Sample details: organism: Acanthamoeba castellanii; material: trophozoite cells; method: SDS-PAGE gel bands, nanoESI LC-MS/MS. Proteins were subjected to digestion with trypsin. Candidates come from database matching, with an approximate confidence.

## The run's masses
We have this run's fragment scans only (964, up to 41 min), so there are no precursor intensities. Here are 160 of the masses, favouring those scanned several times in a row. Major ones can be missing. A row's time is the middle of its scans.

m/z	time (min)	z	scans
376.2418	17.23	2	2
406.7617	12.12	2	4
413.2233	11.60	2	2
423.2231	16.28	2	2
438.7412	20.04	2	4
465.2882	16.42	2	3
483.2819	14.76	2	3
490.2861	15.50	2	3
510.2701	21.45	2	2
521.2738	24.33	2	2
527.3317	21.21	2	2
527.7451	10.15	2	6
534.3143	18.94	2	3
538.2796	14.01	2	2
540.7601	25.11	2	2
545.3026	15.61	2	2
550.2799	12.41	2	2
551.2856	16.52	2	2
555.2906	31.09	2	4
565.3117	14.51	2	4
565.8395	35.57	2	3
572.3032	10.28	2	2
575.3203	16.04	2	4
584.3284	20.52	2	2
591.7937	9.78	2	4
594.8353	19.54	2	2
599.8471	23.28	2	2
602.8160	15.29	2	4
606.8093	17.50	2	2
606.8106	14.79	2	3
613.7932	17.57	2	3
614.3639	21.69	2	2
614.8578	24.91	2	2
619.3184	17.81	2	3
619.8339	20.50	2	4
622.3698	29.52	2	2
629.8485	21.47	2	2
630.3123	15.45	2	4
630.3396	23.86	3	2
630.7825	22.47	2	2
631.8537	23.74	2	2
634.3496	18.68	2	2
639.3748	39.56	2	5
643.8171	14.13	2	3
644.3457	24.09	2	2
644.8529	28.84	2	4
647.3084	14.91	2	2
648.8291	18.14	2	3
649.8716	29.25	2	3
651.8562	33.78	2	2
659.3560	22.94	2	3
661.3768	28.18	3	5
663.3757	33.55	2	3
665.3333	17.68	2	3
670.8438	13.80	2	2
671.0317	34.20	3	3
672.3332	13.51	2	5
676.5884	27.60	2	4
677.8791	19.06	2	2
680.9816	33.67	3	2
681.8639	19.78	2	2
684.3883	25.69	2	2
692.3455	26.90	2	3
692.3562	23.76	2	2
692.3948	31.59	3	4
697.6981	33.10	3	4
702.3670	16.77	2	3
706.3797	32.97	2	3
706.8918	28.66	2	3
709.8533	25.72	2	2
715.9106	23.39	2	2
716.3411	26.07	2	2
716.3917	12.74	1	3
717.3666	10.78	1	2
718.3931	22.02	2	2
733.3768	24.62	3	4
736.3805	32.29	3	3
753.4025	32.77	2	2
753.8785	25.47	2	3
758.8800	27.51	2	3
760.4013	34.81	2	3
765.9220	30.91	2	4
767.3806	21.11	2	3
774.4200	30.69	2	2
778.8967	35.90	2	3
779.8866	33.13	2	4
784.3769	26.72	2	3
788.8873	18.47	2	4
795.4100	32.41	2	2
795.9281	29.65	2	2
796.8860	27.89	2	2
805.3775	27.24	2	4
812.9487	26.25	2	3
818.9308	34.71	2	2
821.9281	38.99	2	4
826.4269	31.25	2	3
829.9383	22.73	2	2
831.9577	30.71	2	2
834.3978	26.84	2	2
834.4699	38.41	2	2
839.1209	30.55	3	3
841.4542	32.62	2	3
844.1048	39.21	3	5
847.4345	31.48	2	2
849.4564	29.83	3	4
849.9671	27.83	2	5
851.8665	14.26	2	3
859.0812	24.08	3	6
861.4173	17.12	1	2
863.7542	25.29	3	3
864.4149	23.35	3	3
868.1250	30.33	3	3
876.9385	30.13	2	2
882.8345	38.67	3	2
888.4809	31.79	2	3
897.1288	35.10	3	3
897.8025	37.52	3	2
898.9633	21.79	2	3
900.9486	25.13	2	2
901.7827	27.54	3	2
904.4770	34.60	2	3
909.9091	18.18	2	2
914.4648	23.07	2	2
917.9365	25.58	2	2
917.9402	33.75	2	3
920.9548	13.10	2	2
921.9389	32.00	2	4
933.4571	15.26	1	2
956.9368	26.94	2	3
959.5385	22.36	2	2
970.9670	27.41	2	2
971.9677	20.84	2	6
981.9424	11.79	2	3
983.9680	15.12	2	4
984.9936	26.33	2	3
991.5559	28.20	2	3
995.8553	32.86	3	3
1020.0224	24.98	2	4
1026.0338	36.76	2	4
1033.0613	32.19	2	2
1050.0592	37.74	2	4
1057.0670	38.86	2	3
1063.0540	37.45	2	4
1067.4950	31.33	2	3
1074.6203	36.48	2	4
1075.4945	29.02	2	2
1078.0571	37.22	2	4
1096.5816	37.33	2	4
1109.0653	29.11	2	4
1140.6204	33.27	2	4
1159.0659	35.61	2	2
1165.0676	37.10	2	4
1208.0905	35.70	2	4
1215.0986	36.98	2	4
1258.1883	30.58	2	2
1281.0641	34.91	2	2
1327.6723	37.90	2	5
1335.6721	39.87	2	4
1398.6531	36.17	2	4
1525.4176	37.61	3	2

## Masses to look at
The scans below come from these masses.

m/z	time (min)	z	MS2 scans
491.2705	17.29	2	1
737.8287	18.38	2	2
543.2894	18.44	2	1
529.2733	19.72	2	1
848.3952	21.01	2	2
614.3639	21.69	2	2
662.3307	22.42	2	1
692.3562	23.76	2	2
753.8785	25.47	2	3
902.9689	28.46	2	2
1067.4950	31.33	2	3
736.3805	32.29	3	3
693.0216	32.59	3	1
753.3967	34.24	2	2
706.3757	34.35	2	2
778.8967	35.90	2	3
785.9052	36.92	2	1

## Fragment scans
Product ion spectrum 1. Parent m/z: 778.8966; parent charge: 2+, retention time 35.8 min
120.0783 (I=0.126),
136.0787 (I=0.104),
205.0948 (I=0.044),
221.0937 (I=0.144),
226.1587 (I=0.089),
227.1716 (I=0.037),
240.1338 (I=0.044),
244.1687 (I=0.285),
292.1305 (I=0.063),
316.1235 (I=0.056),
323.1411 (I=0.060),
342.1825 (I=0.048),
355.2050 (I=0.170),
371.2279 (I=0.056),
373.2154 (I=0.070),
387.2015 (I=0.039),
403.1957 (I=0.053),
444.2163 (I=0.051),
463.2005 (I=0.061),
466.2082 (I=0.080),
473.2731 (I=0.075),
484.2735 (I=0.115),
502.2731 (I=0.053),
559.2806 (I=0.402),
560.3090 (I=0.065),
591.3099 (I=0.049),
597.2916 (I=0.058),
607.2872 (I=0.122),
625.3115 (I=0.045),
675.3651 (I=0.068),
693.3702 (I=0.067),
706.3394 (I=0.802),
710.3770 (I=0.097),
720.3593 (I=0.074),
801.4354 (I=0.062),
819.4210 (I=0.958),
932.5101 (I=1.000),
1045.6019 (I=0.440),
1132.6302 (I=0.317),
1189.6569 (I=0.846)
Leading candidate: YGFGSLLIFGEEPK
Confidence: 0.99
Marked peaks:
* 120.0783 = Imm-F
* 136.0787 = Imm-Y
* 221.0937 = b2
* 226.1587 = y2-H2O
* 244.1687 = y2
* 292.1305 = int(FGS)
* 355.2050 = y3-H2O
* 373.2154 = y3
* 559.2806 = y5
* 607.2872 = b6-H2O
* 625.3115 = b6
* 706.3394 = y6
* 720.3593 = b7-H2O
* 801.4354 = y7-H2O
* 819.4210 = y7
* 932.5101 = y8
* 1045.6019 = y9
* 1132.6302 = y10
* 1189.6569 = y11

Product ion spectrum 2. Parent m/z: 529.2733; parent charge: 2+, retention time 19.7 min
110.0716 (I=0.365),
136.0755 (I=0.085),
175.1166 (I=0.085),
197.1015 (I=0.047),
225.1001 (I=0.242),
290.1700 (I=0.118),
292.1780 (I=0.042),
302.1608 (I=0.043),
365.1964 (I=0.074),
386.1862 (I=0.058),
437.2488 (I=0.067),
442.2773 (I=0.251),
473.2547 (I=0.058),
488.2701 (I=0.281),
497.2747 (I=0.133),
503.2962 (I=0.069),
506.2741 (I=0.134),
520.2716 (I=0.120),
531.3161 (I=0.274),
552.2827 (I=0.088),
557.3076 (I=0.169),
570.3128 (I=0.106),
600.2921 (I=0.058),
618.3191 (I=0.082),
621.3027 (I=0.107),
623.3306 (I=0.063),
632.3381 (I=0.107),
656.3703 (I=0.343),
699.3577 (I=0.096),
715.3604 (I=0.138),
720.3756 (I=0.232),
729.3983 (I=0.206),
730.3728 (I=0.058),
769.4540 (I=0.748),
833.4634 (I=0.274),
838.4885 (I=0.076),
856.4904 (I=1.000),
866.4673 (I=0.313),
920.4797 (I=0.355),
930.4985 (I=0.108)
Leading candidate: HSLVDAIM(ox)R
Confidence: 0.99
Marked peaks:
* 110.0716 = Imm-H
* 175.1166 = y1
* 197.1015 = a2
* 225.1001 = b2
* 437.2488 = b4
* 442.2773 = y4-CH4SO
* 497.2747 = prec-CH4SO(2+)
* 506.2741 = y4
* 520.2716 = prec-H2O(2+)
* 552.2827 = b5
* 557.3076 = y5-CH4SO
* 621.3027 = y5
* 656.3703 = y6-CH4SO
* 720.3756 = y6
* 769.4540 = y7-CH4SO
* 833.4634 = y7
* 856.4904 = y8-CH4SO
* 920.4797 = y8

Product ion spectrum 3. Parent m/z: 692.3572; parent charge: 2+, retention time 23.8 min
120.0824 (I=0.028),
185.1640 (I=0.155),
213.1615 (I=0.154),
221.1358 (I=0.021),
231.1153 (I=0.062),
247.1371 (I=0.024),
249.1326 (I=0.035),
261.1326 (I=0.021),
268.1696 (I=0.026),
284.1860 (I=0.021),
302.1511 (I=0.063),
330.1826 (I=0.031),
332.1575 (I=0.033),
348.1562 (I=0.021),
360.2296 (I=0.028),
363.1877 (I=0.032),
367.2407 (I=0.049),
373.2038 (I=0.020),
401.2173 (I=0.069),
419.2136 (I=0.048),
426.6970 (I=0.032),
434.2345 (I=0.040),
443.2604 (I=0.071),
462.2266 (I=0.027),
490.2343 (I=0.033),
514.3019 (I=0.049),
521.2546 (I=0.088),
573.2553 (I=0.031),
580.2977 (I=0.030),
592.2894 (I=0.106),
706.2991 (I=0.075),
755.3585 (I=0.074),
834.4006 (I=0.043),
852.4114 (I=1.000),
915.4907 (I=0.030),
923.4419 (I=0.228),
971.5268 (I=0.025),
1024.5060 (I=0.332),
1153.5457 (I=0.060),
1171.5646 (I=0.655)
Leading candidate: LVFTAPYTTAGDK
Confidence: 0.99
Marked peaks:
* 120.0824 = Imm-F
* 185.1640 = a2
* 213.1615 = b2
* 360.2296 = b3
* 443.2604 = b4-H2O
* 462.2266 = y9(2+)
* 514.3019 = b5-H2O
* 592.2894 = y6
* 755.3585 = y7
* 834.4006 = y8-H2O
* 852.4114 = y8
* 923.4419 = y9
* 1024.5060 = y10
* 1153.5457 = y11-H2O
* 1171.5646 = y11

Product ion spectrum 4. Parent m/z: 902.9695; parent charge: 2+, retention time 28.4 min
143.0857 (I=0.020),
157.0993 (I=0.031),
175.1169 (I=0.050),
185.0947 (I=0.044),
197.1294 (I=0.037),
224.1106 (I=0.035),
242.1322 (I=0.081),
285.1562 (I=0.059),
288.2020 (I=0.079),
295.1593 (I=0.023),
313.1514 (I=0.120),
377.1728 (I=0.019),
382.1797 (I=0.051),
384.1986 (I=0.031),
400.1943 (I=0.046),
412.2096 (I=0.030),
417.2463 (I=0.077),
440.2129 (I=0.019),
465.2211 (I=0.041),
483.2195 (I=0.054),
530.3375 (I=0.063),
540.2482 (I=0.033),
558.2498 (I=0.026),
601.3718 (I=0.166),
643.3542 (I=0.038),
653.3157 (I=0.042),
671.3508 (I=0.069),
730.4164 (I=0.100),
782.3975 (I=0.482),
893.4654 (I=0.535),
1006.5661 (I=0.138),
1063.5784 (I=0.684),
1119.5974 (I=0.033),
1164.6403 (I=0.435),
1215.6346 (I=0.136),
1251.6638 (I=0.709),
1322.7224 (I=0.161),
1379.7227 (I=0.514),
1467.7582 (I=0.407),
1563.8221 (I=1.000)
Leading candidate: AAVPSGASTGIYEAIELR
Confidence: 0.99
Marked peaks:
* 157.0993 = int(PS-CO)
* 175.1169 = y1
* 185.0947 = int(PS)
* 197.1294 = int(VP)
* 288.2020 = y2
* 313.1514 = int(PSGA)
* 417.2463 = y3
* 530.3375 = y4
* 601.3718 = y5
* 730.4164 = y6
* 782.3975 = y15(2+)
* 893.4654 = y7
* 1006.5661 = y8
* 1063.5784 = y9
* 1164.6403 = y10
* 1251.6638 = y11
* 1379.7227 = y13
* 1563.8221 = y15

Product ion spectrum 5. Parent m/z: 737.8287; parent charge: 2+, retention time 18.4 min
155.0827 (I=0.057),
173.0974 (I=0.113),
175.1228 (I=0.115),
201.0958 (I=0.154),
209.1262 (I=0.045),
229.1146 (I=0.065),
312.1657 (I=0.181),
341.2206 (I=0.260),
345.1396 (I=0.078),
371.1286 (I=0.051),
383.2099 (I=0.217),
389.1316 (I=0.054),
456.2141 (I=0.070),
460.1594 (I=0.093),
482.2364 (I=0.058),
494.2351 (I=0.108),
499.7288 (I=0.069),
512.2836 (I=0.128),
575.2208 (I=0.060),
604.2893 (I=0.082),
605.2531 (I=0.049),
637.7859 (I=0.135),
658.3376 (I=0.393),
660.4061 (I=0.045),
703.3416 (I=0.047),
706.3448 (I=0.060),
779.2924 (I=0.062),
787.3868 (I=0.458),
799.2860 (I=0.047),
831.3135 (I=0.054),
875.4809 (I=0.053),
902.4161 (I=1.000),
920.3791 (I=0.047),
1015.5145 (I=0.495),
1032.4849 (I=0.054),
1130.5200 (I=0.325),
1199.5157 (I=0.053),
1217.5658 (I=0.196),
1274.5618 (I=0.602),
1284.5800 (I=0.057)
Leading candidate: AEGSDLDEFQAHR
Confidence: 0.99
Marked peaks:
* 345.1396 = b4
* 383.2099 = y3
* 389.1316 = int(EGSD)
* 460.1594 = b5
* 499.7288 = y8-NH3(2+)
* 637.7859 = y11(2+)
* 658.3376 = y5
* 787.3868 = y6
* 902.4161 = y7
* 1015.5145 = y8
* 1130.5200 = y9
* 1217.5658 = y10
* 1274.5618 = y11

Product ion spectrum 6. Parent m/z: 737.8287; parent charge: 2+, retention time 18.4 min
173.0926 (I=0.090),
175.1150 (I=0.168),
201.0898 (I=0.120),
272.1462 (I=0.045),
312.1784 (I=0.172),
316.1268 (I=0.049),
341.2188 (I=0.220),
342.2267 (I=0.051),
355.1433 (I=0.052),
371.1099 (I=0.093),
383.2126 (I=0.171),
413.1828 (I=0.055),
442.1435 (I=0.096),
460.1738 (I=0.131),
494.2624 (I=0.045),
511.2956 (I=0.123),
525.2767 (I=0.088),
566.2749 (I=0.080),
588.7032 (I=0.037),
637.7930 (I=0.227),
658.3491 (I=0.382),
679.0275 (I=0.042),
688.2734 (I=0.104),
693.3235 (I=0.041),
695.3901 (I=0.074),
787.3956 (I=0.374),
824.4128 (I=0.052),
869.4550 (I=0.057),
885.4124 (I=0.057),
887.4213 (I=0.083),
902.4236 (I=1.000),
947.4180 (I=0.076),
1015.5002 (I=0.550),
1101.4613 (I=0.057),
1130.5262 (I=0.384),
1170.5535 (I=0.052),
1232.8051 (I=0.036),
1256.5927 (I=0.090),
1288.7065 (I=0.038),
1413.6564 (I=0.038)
The same precursor as scan 5 and at about the same time. Recurring here: scan 5's y3, y5, y6, y7, y8, y9 and y11(2+).
Leading candidate: AEGSDLDEFQAHR
Confidence: 0.99
Marked peaks:
* 173.0926 = a2
* 201.0898 = b2
* 312.1784 = y2
* 383.2126 = y3
* 460.1738 = b5
* 637.7930 = y11(2+)
* 658.3491 = y5
* 688.2734 = b7
* 787.3956 = y6
* 902.4236 = y7
* 1015.5002 = y8
* 1130.5262 = y9

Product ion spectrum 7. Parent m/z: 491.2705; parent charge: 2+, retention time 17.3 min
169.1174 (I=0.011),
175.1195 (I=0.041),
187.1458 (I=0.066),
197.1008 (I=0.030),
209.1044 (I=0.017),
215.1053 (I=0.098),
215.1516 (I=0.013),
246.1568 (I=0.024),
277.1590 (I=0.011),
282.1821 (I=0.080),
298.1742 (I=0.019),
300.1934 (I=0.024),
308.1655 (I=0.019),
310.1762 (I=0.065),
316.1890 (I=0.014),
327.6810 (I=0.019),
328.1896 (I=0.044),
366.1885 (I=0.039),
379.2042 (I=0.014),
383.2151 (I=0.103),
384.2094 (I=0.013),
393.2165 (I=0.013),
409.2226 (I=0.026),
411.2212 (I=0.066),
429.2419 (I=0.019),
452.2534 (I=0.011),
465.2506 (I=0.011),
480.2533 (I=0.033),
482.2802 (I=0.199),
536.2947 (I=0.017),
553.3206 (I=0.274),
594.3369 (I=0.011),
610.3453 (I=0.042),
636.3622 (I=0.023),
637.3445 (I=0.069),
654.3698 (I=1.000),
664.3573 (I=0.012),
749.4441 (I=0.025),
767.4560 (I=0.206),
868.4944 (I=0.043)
Leading candidate: (ac)-ATITAVHAR
Confidence: 0.99
Marked peaks:
* 175.1195 = y1
* 209.1044 = int(HA)
* 215.1053 = b2
* 246.1568 = y2
* 277.1590 = y5(2+)
* 298.1742 = int(TIT-H2O)
* 300.1934 = a3
* 310.1762 = b3-H2O
* 316.1890 = int(TIT)
* 328.1896 = b3
* 366.1885 = y3-NH3
* 383.2151 = y3
* 409.2226 = int(TAVH)
* 411.2212 = b4-H2O
* 429.2419 = b4
* 465.2506 = y4-NH3
* 482.2802 = y4
* 536.2947 = y5-NH3
* 553.3206 = y5
* 636.3622 = y6-H2O
* 637.3445 = y6-NH3
* 654.3698 = y6
* 749.4441 = y7-H2O
* 767.4560 = y7
* 868.4944 = y8

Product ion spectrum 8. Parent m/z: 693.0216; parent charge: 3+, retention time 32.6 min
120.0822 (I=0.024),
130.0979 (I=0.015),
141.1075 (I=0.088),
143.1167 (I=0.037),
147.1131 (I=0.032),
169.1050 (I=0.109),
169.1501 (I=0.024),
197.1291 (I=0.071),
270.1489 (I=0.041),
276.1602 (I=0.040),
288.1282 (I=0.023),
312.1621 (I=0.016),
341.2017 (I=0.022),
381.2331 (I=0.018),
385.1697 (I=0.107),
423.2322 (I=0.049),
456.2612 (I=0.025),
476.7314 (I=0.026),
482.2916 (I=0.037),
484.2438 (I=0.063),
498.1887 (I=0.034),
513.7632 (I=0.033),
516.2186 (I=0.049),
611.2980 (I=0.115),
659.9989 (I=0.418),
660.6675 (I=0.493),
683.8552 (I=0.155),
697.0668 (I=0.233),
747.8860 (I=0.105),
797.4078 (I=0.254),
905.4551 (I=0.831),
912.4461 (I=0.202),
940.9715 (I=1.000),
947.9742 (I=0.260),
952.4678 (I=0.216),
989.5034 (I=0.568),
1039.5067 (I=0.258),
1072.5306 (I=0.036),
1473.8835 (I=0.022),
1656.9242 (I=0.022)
Leading candidate: VPATDVE(me)ALKSPLMGMFEK
Confidence: 0.85
Marked peaks:
* 120.0822 = Imm-F
* 147.1131 = y1
* 197.1291 = b2
* 276.1602 = y2
* 423.2322 = y3
* 476.7314 = y8(2+)
* 484.2438 = b5
* 611.2980 = y5
* 747.8860 = y13(2+)
* 797.4078 = b8
* 905.4551 = y16(2+)
* 940.9715 = y17(2+)
* 952.4678 = y8
* 989.5034 = y18(2+)
* 1039.5067 = y9

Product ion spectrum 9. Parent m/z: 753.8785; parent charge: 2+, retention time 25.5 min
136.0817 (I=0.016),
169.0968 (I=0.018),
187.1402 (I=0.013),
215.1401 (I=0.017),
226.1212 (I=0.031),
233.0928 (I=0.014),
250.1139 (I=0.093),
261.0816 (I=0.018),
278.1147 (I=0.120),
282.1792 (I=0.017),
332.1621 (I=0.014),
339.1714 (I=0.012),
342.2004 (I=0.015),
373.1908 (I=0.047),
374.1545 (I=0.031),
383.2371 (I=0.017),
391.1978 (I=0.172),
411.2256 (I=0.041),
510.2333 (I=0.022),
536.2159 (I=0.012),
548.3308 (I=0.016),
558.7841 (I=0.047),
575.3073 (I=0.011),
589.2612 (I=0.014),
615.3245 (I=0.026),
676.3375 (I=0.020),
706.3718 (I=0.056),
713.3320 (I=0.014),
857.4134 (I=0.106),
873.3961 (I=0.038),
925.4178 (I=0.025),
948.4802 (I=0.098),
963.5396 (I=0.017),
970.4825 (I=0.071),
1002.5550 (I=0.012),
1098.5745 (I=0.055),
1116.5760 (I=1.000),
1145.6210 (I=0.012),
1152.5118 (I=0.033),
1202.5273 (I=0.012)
Leading candidate: NYLPALETSE(me)EVK
Confidence: 0.20
Competing matches: NYLPALETSEE(me)VK (0.20)
The doubt is over which residue is modified.
Marked peaks for the first candidate:
* 169.0968 = int(PA)
* 250.1139 = a2
* 278.1147 = b2
* 282.1792 = int(LPA)
* 373.1908 = b3-H2O
* 391.1978 = b3
* 411.2256 = int(PALE)
* 558.7841 = y10(2+)
* 615.3245 = y11(2+)
* 706.3718 = y6
* 948.4802 = y8
* 1098.5745 = y10-H2O
* 1116.5760 = y10

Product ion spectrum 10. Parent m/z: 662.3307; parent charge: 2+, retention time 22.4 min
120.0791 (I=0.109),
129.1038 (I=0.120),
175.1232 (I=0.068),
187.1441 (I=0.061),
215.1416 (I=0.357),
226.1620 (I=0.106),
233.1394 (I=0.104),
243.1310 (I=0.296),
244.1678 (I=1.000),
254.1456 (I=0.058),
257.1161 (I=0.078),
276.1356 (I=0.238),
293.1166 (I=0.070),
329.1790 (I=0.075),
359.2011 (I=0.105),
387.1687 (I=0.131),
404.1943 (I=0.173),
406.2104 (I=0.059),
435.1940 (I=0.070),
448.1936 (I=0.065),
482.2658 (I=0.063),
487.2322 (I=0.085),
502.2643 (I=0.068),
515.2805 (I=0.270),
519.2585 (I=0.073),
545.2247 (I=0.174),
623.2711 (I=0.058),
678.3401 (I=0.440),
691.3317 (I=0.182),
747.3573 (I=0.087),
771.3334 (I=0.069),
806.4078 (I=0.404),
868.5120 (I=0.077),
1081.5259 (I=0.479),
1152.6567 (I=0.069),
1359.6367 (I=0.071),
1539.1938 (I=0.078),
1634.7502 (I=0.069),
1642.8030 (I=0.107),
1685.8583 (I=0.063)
Leading candidate: LQ(deam)FQQYGVDPK
Confidence: 0.85
Marked peaks:
* 120.0791 = Imm-F
* 215.1416 = a2
* 243.1310 = b2
* 244.1678 = y2
* 276.1356 = int(FQ)
* 404.1943 = int(FQQ)
* 515.2805 = y5
* 678.3401 = y6
* 806.4078 = y7
* 1081.5259 = y9

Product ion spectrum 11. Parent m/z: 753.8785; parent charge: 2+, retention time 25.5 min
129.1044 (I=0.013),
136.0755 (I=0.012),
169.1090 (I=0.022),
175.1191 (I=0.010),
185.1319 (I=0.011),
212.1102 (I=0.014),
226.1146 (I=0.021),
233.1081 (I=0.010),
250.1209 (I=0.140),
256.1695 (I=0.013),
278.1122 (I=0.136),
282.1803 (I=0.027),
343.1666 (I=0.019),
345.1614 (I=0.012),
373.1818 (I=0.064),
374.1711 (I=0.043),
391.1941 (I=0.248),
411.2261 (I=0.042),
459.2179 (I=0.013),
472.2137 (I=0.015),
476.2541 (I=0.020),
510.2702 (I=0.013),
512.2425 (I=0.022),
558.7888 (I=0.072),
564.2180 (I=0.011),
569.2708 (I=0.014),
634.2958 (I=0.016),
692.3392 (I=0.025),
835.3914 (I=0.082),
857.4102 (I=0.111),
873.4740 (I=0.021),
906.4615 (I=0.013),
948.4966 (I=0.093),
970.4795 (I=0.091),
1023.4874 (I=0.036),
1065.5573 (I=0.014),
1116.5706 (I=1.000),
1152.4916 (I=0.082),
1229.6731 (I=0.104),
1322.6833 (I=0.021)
Leading candidate: NYLPALE(me)TSEEVK
Confidence: 0.80
Marked peaks:
* 136.0755 = Imm-Y
* 250.1209 = a2
* 278.1122 = b2
* 282.1803 = int(LPA)
* 373.1818 = b3-H2O
* 374.1711 = b3-NH3
* 391.1941 = b3
* 510.2702 = y9(2+)
* 558.7888 = y10(2+)
* 692.3392 = y6
* 835.3914 = y7
* 948.4966 = y8
* 1116.5706 = y10
* 1229.6731 = y11

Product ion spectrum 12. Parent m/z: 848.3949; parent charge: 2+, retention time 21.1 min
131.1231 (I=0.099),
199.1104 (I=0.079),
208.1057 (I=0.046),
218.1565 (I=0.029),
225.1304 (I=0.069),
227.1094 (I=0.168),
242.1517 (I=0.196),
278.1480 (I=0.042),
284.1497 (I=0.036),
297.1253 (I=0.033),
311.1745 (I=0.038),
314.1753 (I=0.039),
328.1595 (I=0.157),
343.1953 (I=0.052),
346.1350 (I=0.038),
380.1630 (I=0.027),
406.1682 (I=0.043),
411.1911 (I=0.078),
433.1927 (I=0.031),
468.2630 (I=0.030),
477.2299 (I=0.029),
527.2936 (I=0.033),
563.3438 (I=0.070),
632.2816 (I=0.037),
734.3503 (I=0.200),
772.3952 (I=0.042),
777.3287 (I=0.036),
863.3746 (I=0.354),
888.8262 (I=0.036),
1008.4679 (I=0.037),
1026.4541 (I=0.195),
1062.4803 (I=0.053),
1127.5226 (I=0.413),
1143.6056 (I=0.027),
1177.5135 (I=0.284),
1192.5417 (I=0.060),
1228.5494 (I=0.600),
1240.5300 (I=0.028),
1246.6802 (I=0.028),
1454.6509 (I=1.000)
Leading candidate: LQPETTYEDNNLMK
Confidence: 0.85
Marked peaks:
* 242.1517 = b2
* 278.1480 = y2
* 734.3503 = y6
* 1026.4541 = y8
* 1127.5226 = y9
* 1228.5494 = y10
* 1454.6509 = y12

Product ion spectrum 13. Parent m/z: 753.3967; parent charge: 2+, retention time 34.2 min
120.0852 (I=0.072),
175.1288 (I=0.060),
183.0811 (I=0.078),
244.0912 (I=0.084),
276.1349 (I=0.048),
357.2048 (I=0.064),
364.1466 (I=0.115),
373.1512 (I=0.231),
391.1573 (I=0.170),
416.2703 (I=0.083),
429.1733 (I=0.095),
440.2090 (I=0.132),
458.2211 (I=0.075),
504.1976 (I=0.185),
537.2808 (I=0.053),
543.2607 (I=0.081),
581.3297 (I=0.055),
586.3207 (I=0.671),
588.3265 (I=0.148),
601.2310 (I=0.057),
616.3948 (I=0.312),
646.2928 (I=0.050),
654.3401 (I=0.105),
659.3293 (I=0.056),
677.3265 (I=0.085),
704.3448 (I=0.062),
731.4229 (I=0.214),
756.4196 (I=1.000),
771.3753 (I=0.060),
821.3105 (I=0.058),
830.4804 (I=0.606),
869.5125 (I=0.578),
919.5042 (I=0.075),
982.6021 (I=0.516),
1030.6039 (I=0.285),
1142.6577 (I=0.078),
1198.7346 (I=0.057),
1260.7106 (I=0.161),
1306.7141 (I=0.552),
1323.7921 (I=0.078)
Leading candidate: ENFMLIGLPNLDK with an M+2 precursor
Confidence: 0.99
Marked peaks:
* 244.0912 = b2
* 373.1512 = b3-H2O
* 391.1573 = b3
* 504.1976 = b4-H2O
* 586.3207 = y5
* 756.4196 = y7
* 869.5125 = y8
* 982.6021 = y9
* 1260.7106 = y11

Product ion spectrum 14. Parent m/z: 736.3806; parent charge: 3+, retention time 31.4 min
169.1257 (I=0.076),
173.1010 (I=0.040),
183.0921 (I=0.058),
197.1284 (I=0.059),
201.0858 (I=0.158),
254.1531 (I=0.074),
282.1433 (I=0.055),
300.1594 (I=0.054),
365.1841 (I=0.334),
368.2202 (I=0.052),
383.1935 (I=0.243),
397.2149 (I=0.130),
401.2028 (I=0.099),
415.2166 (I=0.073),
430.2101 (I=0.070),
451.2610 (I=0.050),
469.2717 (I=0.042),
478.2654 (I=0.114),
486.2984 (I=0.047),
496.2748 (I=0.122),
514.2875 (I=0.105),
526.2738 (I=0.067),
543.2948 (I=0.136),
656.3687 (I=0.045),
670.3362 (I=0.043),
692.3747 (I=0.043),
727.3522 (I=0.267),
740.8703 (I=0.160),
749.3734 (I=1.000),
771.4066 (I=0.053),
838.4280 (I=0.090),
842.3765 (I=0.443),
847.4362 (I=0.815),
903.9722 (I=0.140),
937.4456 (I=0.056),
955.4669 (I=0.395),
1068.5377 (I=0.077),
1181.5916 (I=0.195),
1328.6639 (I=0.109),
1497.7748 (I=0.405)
Leading candidate: EAVTLPVPAFNIIN(deam)GGSHAGNK
Confidence: 0.99
Marked peaks:
* 197.1284 = int(PV)
* 201.0858 = b2
* 282.1433 = b3-H2O
* 300.1594 = b3
* 383.1935 = b4-H2O
* 401.2028 = b4
* 430.2101 = int(PAFN)
* 496.2748 = b5-H2O
* 514.2875 = b5
* 526.2738 = y5
* 543.2948 = int(PAFNI)
* 670.3362 = y7
* 727.3522 = y8
* 740.8703 = y15-NH3(2+)
* 749.3734 = y15(2+)
* 838.4280 = y17-H2O(2+)
* 842.3765 = y9
* 847.4362 = y17(2+)
* 903.9722 = y18(2+)
* 937.4456 = y10-H2O
* 955.4669 = y10
* 1068.5377 = y11

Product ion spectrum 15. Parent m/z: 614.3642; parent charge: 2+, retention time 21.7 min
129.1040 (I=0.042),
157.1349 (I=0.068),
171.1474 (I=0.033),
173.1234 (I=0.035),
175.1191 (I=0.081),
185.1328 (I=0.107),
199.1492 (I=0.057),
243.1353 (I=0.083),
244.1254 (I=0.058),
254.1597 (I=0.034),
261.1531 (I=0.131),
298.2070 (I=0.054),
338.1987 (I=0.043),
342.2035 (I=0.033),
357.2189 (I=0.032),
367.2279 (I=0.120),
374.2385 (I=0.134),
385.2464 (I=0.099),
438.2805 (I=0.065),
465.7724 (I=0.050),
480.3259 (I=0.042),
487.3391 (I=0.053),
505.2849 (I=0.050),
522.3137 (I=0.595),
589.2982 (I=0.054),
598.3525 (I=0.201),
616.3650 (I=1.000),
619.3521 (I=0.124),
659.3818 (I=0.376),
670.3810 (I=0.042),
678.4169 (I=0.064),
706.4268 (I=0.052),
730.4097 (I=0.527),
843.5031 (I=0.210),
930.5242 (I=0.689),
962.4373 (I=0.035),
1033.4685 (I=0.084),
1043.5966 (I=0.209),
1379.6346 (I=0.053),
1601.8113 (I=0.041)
Leading candidate: ALISIAHPLHR
Confidence: 0.99
Marked peaks:
* 157.1349 = a2
* 175.1191 = y1
* 298.2070 = b3
* 367.2279 = b4-H2O
* 385.2464 = b4
* 465.7724 = y8(2+)
* 480.3259 = b5-H2O
* 505.2849 = y4-NH3
* 522.3137 = y4
* 659.3818 = y5
* 706.4268 = b7
* 730.4097 = y6
* 843.5031 = y7
* 930.5242 = y8
* 1043.5966 = y9

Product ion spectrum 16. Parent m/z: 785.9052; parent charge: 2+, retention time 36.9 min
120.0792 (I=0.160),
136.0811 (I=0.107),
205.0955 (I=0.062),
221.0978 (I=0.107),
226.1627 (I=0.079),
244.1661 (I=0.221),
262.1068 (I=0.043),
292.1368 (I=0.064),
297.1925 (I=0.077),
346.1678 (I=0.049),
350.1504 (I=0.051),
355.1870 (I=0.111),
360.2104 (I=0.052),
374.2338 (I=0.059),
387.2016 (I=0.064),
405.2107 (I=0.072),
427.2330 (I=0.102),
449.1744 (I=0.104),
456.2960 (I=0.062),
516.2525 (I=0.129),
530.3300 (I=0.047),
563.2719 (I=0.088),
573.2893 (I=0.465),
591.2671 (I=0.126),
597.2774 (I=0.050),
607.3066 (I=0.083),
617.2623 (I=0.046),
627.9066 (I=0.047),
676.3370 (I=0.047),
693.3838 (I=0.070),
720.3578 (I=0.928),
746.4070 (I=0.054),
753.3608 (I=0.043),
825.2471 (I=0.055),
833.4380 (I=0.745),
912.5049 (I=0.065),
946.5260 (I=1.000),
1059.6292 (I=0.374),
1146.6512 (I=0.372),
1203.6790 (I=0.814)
Leading candidate: YGFGSLLIFGE(me)EPK
Confidence: 0.45
Competing matches: YGFGSLLIFGEE(me)PK (0.45)
The doubt is over which residue is modified.
Marked peaks for the first candidate:
* 120.0792 = Imm-F
* 205.0955 = int(GF)
* 244.1661 = y2
* 350.1504 = b3-H2O
* 573.2893 = y5
* 720.3578 = y6
* 833.4380 = y7
* 946.5260 = y8
* 1059.6292 = y9
* 1146.6512 = y10
* 1203.6790 = y11

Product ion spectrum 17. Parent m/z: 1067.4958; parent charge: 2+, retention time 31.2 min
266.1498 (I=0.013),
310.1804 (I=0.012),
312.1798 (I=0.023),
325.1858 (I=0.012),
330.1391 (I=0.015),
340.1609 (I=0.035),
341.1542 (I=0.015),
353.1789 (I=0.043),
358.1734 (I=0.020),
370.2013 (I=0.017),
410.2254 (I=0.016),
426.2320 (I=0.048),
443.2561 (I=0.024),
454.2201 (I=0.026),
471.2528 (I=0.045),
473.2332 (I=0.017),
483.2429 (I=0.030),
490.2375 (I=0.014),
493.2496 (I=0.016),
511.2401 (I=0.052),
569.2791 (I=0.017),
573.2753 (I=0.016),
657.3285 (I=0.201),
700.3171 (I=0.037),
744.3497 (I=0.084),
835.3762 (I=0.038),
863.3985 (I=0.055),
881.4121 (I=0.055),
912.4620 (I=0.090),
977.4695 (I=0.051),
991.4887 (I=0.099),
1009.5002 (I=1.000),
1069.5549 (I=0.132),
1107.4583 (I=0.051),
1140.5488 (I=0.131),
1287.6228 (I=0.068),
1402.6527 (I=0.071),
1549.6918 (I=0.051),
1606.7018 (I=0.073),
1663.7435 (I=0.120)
Leading candidate: AATNLGGFDFMPPASP(ox)AYYK
Confidence: 0.99
Marked peaks:
* 266.1498 = int(PPA)
* 310.1804 = y2
* 340.1609 = b4-H2O
* 358.1734 = b4
* 471.2528 = b5
* 473.2332 = y3
* 657.3285 = y5
* 744.3497 = y6
* 912.4620 = y8
* 991.4887 = y9-H2O
* 1009.5002 = y9
* 1140.5488 = y10
* 1287.6228 = y11
* 1402.6527 = y12
* 1549.6918 = y13
* 1606.7018 = y14
* 1663.7435 = y15

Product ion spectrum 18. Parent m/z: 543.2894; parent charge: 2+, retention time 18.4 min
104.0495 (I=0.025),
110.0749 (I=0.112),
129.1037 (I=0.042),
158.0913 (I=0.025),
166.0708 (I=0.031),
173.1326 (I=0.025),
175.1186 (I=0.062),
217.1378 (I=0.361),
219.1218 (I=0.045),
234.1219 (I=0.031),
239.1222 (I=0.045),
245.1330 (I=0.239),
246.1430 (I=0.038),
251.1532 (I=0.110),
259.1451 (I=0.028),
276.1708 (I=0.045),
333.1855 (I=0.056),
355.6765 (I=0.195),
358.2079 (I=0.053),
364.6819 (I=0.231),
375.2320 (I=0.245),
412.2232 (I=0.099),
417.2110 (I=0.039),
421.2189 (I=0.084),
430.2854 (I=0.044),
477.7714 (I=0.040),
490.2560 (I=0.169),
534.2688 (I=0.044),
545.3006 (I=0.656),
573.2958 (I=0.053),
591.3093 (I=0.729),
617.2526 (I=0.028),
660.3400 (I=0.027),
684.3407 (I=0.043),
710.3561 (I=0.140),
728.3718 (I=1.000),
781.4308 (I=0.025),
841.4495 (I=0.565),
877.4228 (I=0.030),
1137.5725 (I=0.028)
Leading candidate: MLIHTDVTR
Confidence: 0.99
Marked peaks:
* 158.0913 = y1-NH3
* 175.1186 = y1
* 217.1378 = a2
* 245.1330 = b2
* 259.1451 = y2-NH3
* 276.1708 = y2
* 355.6765 = y6-H2O(2+)
* 358.2079 = y3-NH3
* 364.6819 = y6(2+)
* 375.2320 = y3
* 412.2232 = y7-H2O(2+)
* 477.7714 = y8(2+)
* 490.2560 = y4
* 573.2958 = y5-H2O
* 591.3093 = y5
* 710.3561 = y6-H2O
* 728.3718 = y6
* 841.4495 = y7

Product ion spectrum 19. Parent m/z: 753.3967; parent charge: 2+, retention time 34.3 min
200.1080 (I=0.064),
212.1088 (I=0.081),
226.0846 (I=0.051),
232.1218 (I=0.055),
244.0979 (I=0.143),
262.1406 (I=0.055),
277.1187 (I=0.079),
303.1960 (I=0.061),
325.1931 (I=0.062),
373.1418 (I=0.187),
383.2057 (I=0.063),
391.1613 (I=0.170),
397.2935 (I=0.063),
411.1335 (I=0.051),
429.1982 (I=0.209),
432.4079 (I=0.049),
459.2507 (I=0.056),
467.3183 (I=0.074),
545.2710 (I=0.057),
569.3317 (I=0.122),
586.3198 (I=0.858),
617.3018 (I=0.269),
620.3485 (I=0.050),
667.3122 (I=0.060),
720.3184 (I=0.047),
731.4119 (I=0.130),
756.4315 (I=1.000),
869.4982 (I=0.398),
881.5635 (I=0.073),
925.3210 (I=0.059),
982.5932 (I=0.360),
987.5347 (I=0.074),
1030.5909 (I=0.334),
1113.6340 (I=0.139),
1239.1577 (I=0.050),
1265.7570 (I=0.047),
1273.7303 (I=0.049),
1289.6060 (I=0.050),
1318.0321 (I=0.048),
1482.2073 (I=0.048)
Leading candidate: ENFMLIGLPNLDK with an M+2 precursor
Confidence: 0.99
Marked peaks:
* 226.0846 = b2-H2O
* 262.1406 = y2
* 391.1613 = b3
* 586.3198 = y5
* 756.4315 = y7
* 982.5932 = y9
* 1113.6340 = y10

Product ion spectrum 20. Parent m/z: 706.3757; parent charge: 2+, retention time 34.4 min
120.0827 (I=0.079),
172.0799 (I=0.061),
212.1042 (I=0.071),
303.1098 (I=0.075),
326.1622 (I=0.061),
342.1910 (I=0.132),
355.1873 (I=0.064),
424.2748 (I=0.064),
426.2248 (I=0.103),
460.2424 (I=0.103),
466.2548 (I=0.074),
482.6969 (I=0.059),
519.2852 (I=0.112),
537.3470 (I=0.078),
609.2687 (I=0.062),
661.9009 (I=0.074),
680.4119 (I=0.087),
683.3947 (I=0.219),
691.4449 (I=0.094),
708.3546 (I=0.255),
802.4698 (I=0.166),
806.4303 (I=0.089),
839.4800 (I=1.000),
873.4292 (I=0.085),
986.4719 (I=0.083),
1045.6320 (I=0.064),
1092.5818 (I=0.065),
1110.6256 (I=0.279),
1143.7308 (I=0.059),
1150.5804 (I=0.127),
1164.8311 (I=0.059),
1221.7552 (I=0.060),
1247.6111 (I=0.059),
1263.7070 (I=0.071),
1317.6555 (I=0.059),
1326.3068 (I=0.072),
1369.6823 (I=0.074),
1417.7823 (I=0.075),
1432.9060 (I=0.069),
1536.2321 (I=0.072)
Leading candidate: TEATGLGVFFTVR(me)
Confidence: 0.35
Marked peaks:
* 120.0827 = Imm-F
* 519.2852 = y4-NH3
* 683.3947 = y5
* 839.4800 = y7
* 1110.6256 = y10

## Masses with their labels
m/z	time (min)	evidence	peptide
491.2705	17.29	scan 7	(ac)-ATITAVHAR
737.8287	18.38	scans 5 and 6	AEGSDLDEFQAHR
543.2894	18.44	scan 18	MLIHTDVTR
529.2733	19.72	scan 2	HSLVDAIM(ox)R
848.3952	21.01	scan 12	LQPETTYEDNNLMK
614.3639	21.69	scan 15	ALISIAHPLHR
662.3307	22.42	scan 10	LQ(deam)FQQYGVDPK
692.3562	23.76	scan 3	LVFTAPYTTAGDK
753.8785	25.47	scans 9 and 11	NYLPALE(me)TSEEVK (uncertain)
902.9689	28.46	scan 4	AAVPSGASTGIYEAIELR
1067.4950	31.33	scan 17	AATNLGGFDFMPPASP(ox)AYYK
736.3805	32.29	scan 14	EAVTLPVPAFNIIN(deam)GGSHAGNK
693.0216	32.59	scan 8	VPATDVE(me)ALKSPLMGMFEK
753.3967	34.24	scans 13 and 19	ENFMLIGLPNLDK with an M+2 precursor
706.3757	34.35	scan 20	TEATGLGVFFTVR(me) (only a guess)
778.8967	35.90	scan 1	YGFGSLLIFGEEPK
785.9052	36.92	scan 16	YGFGSLLIFGE(me)EPK (site uncertain)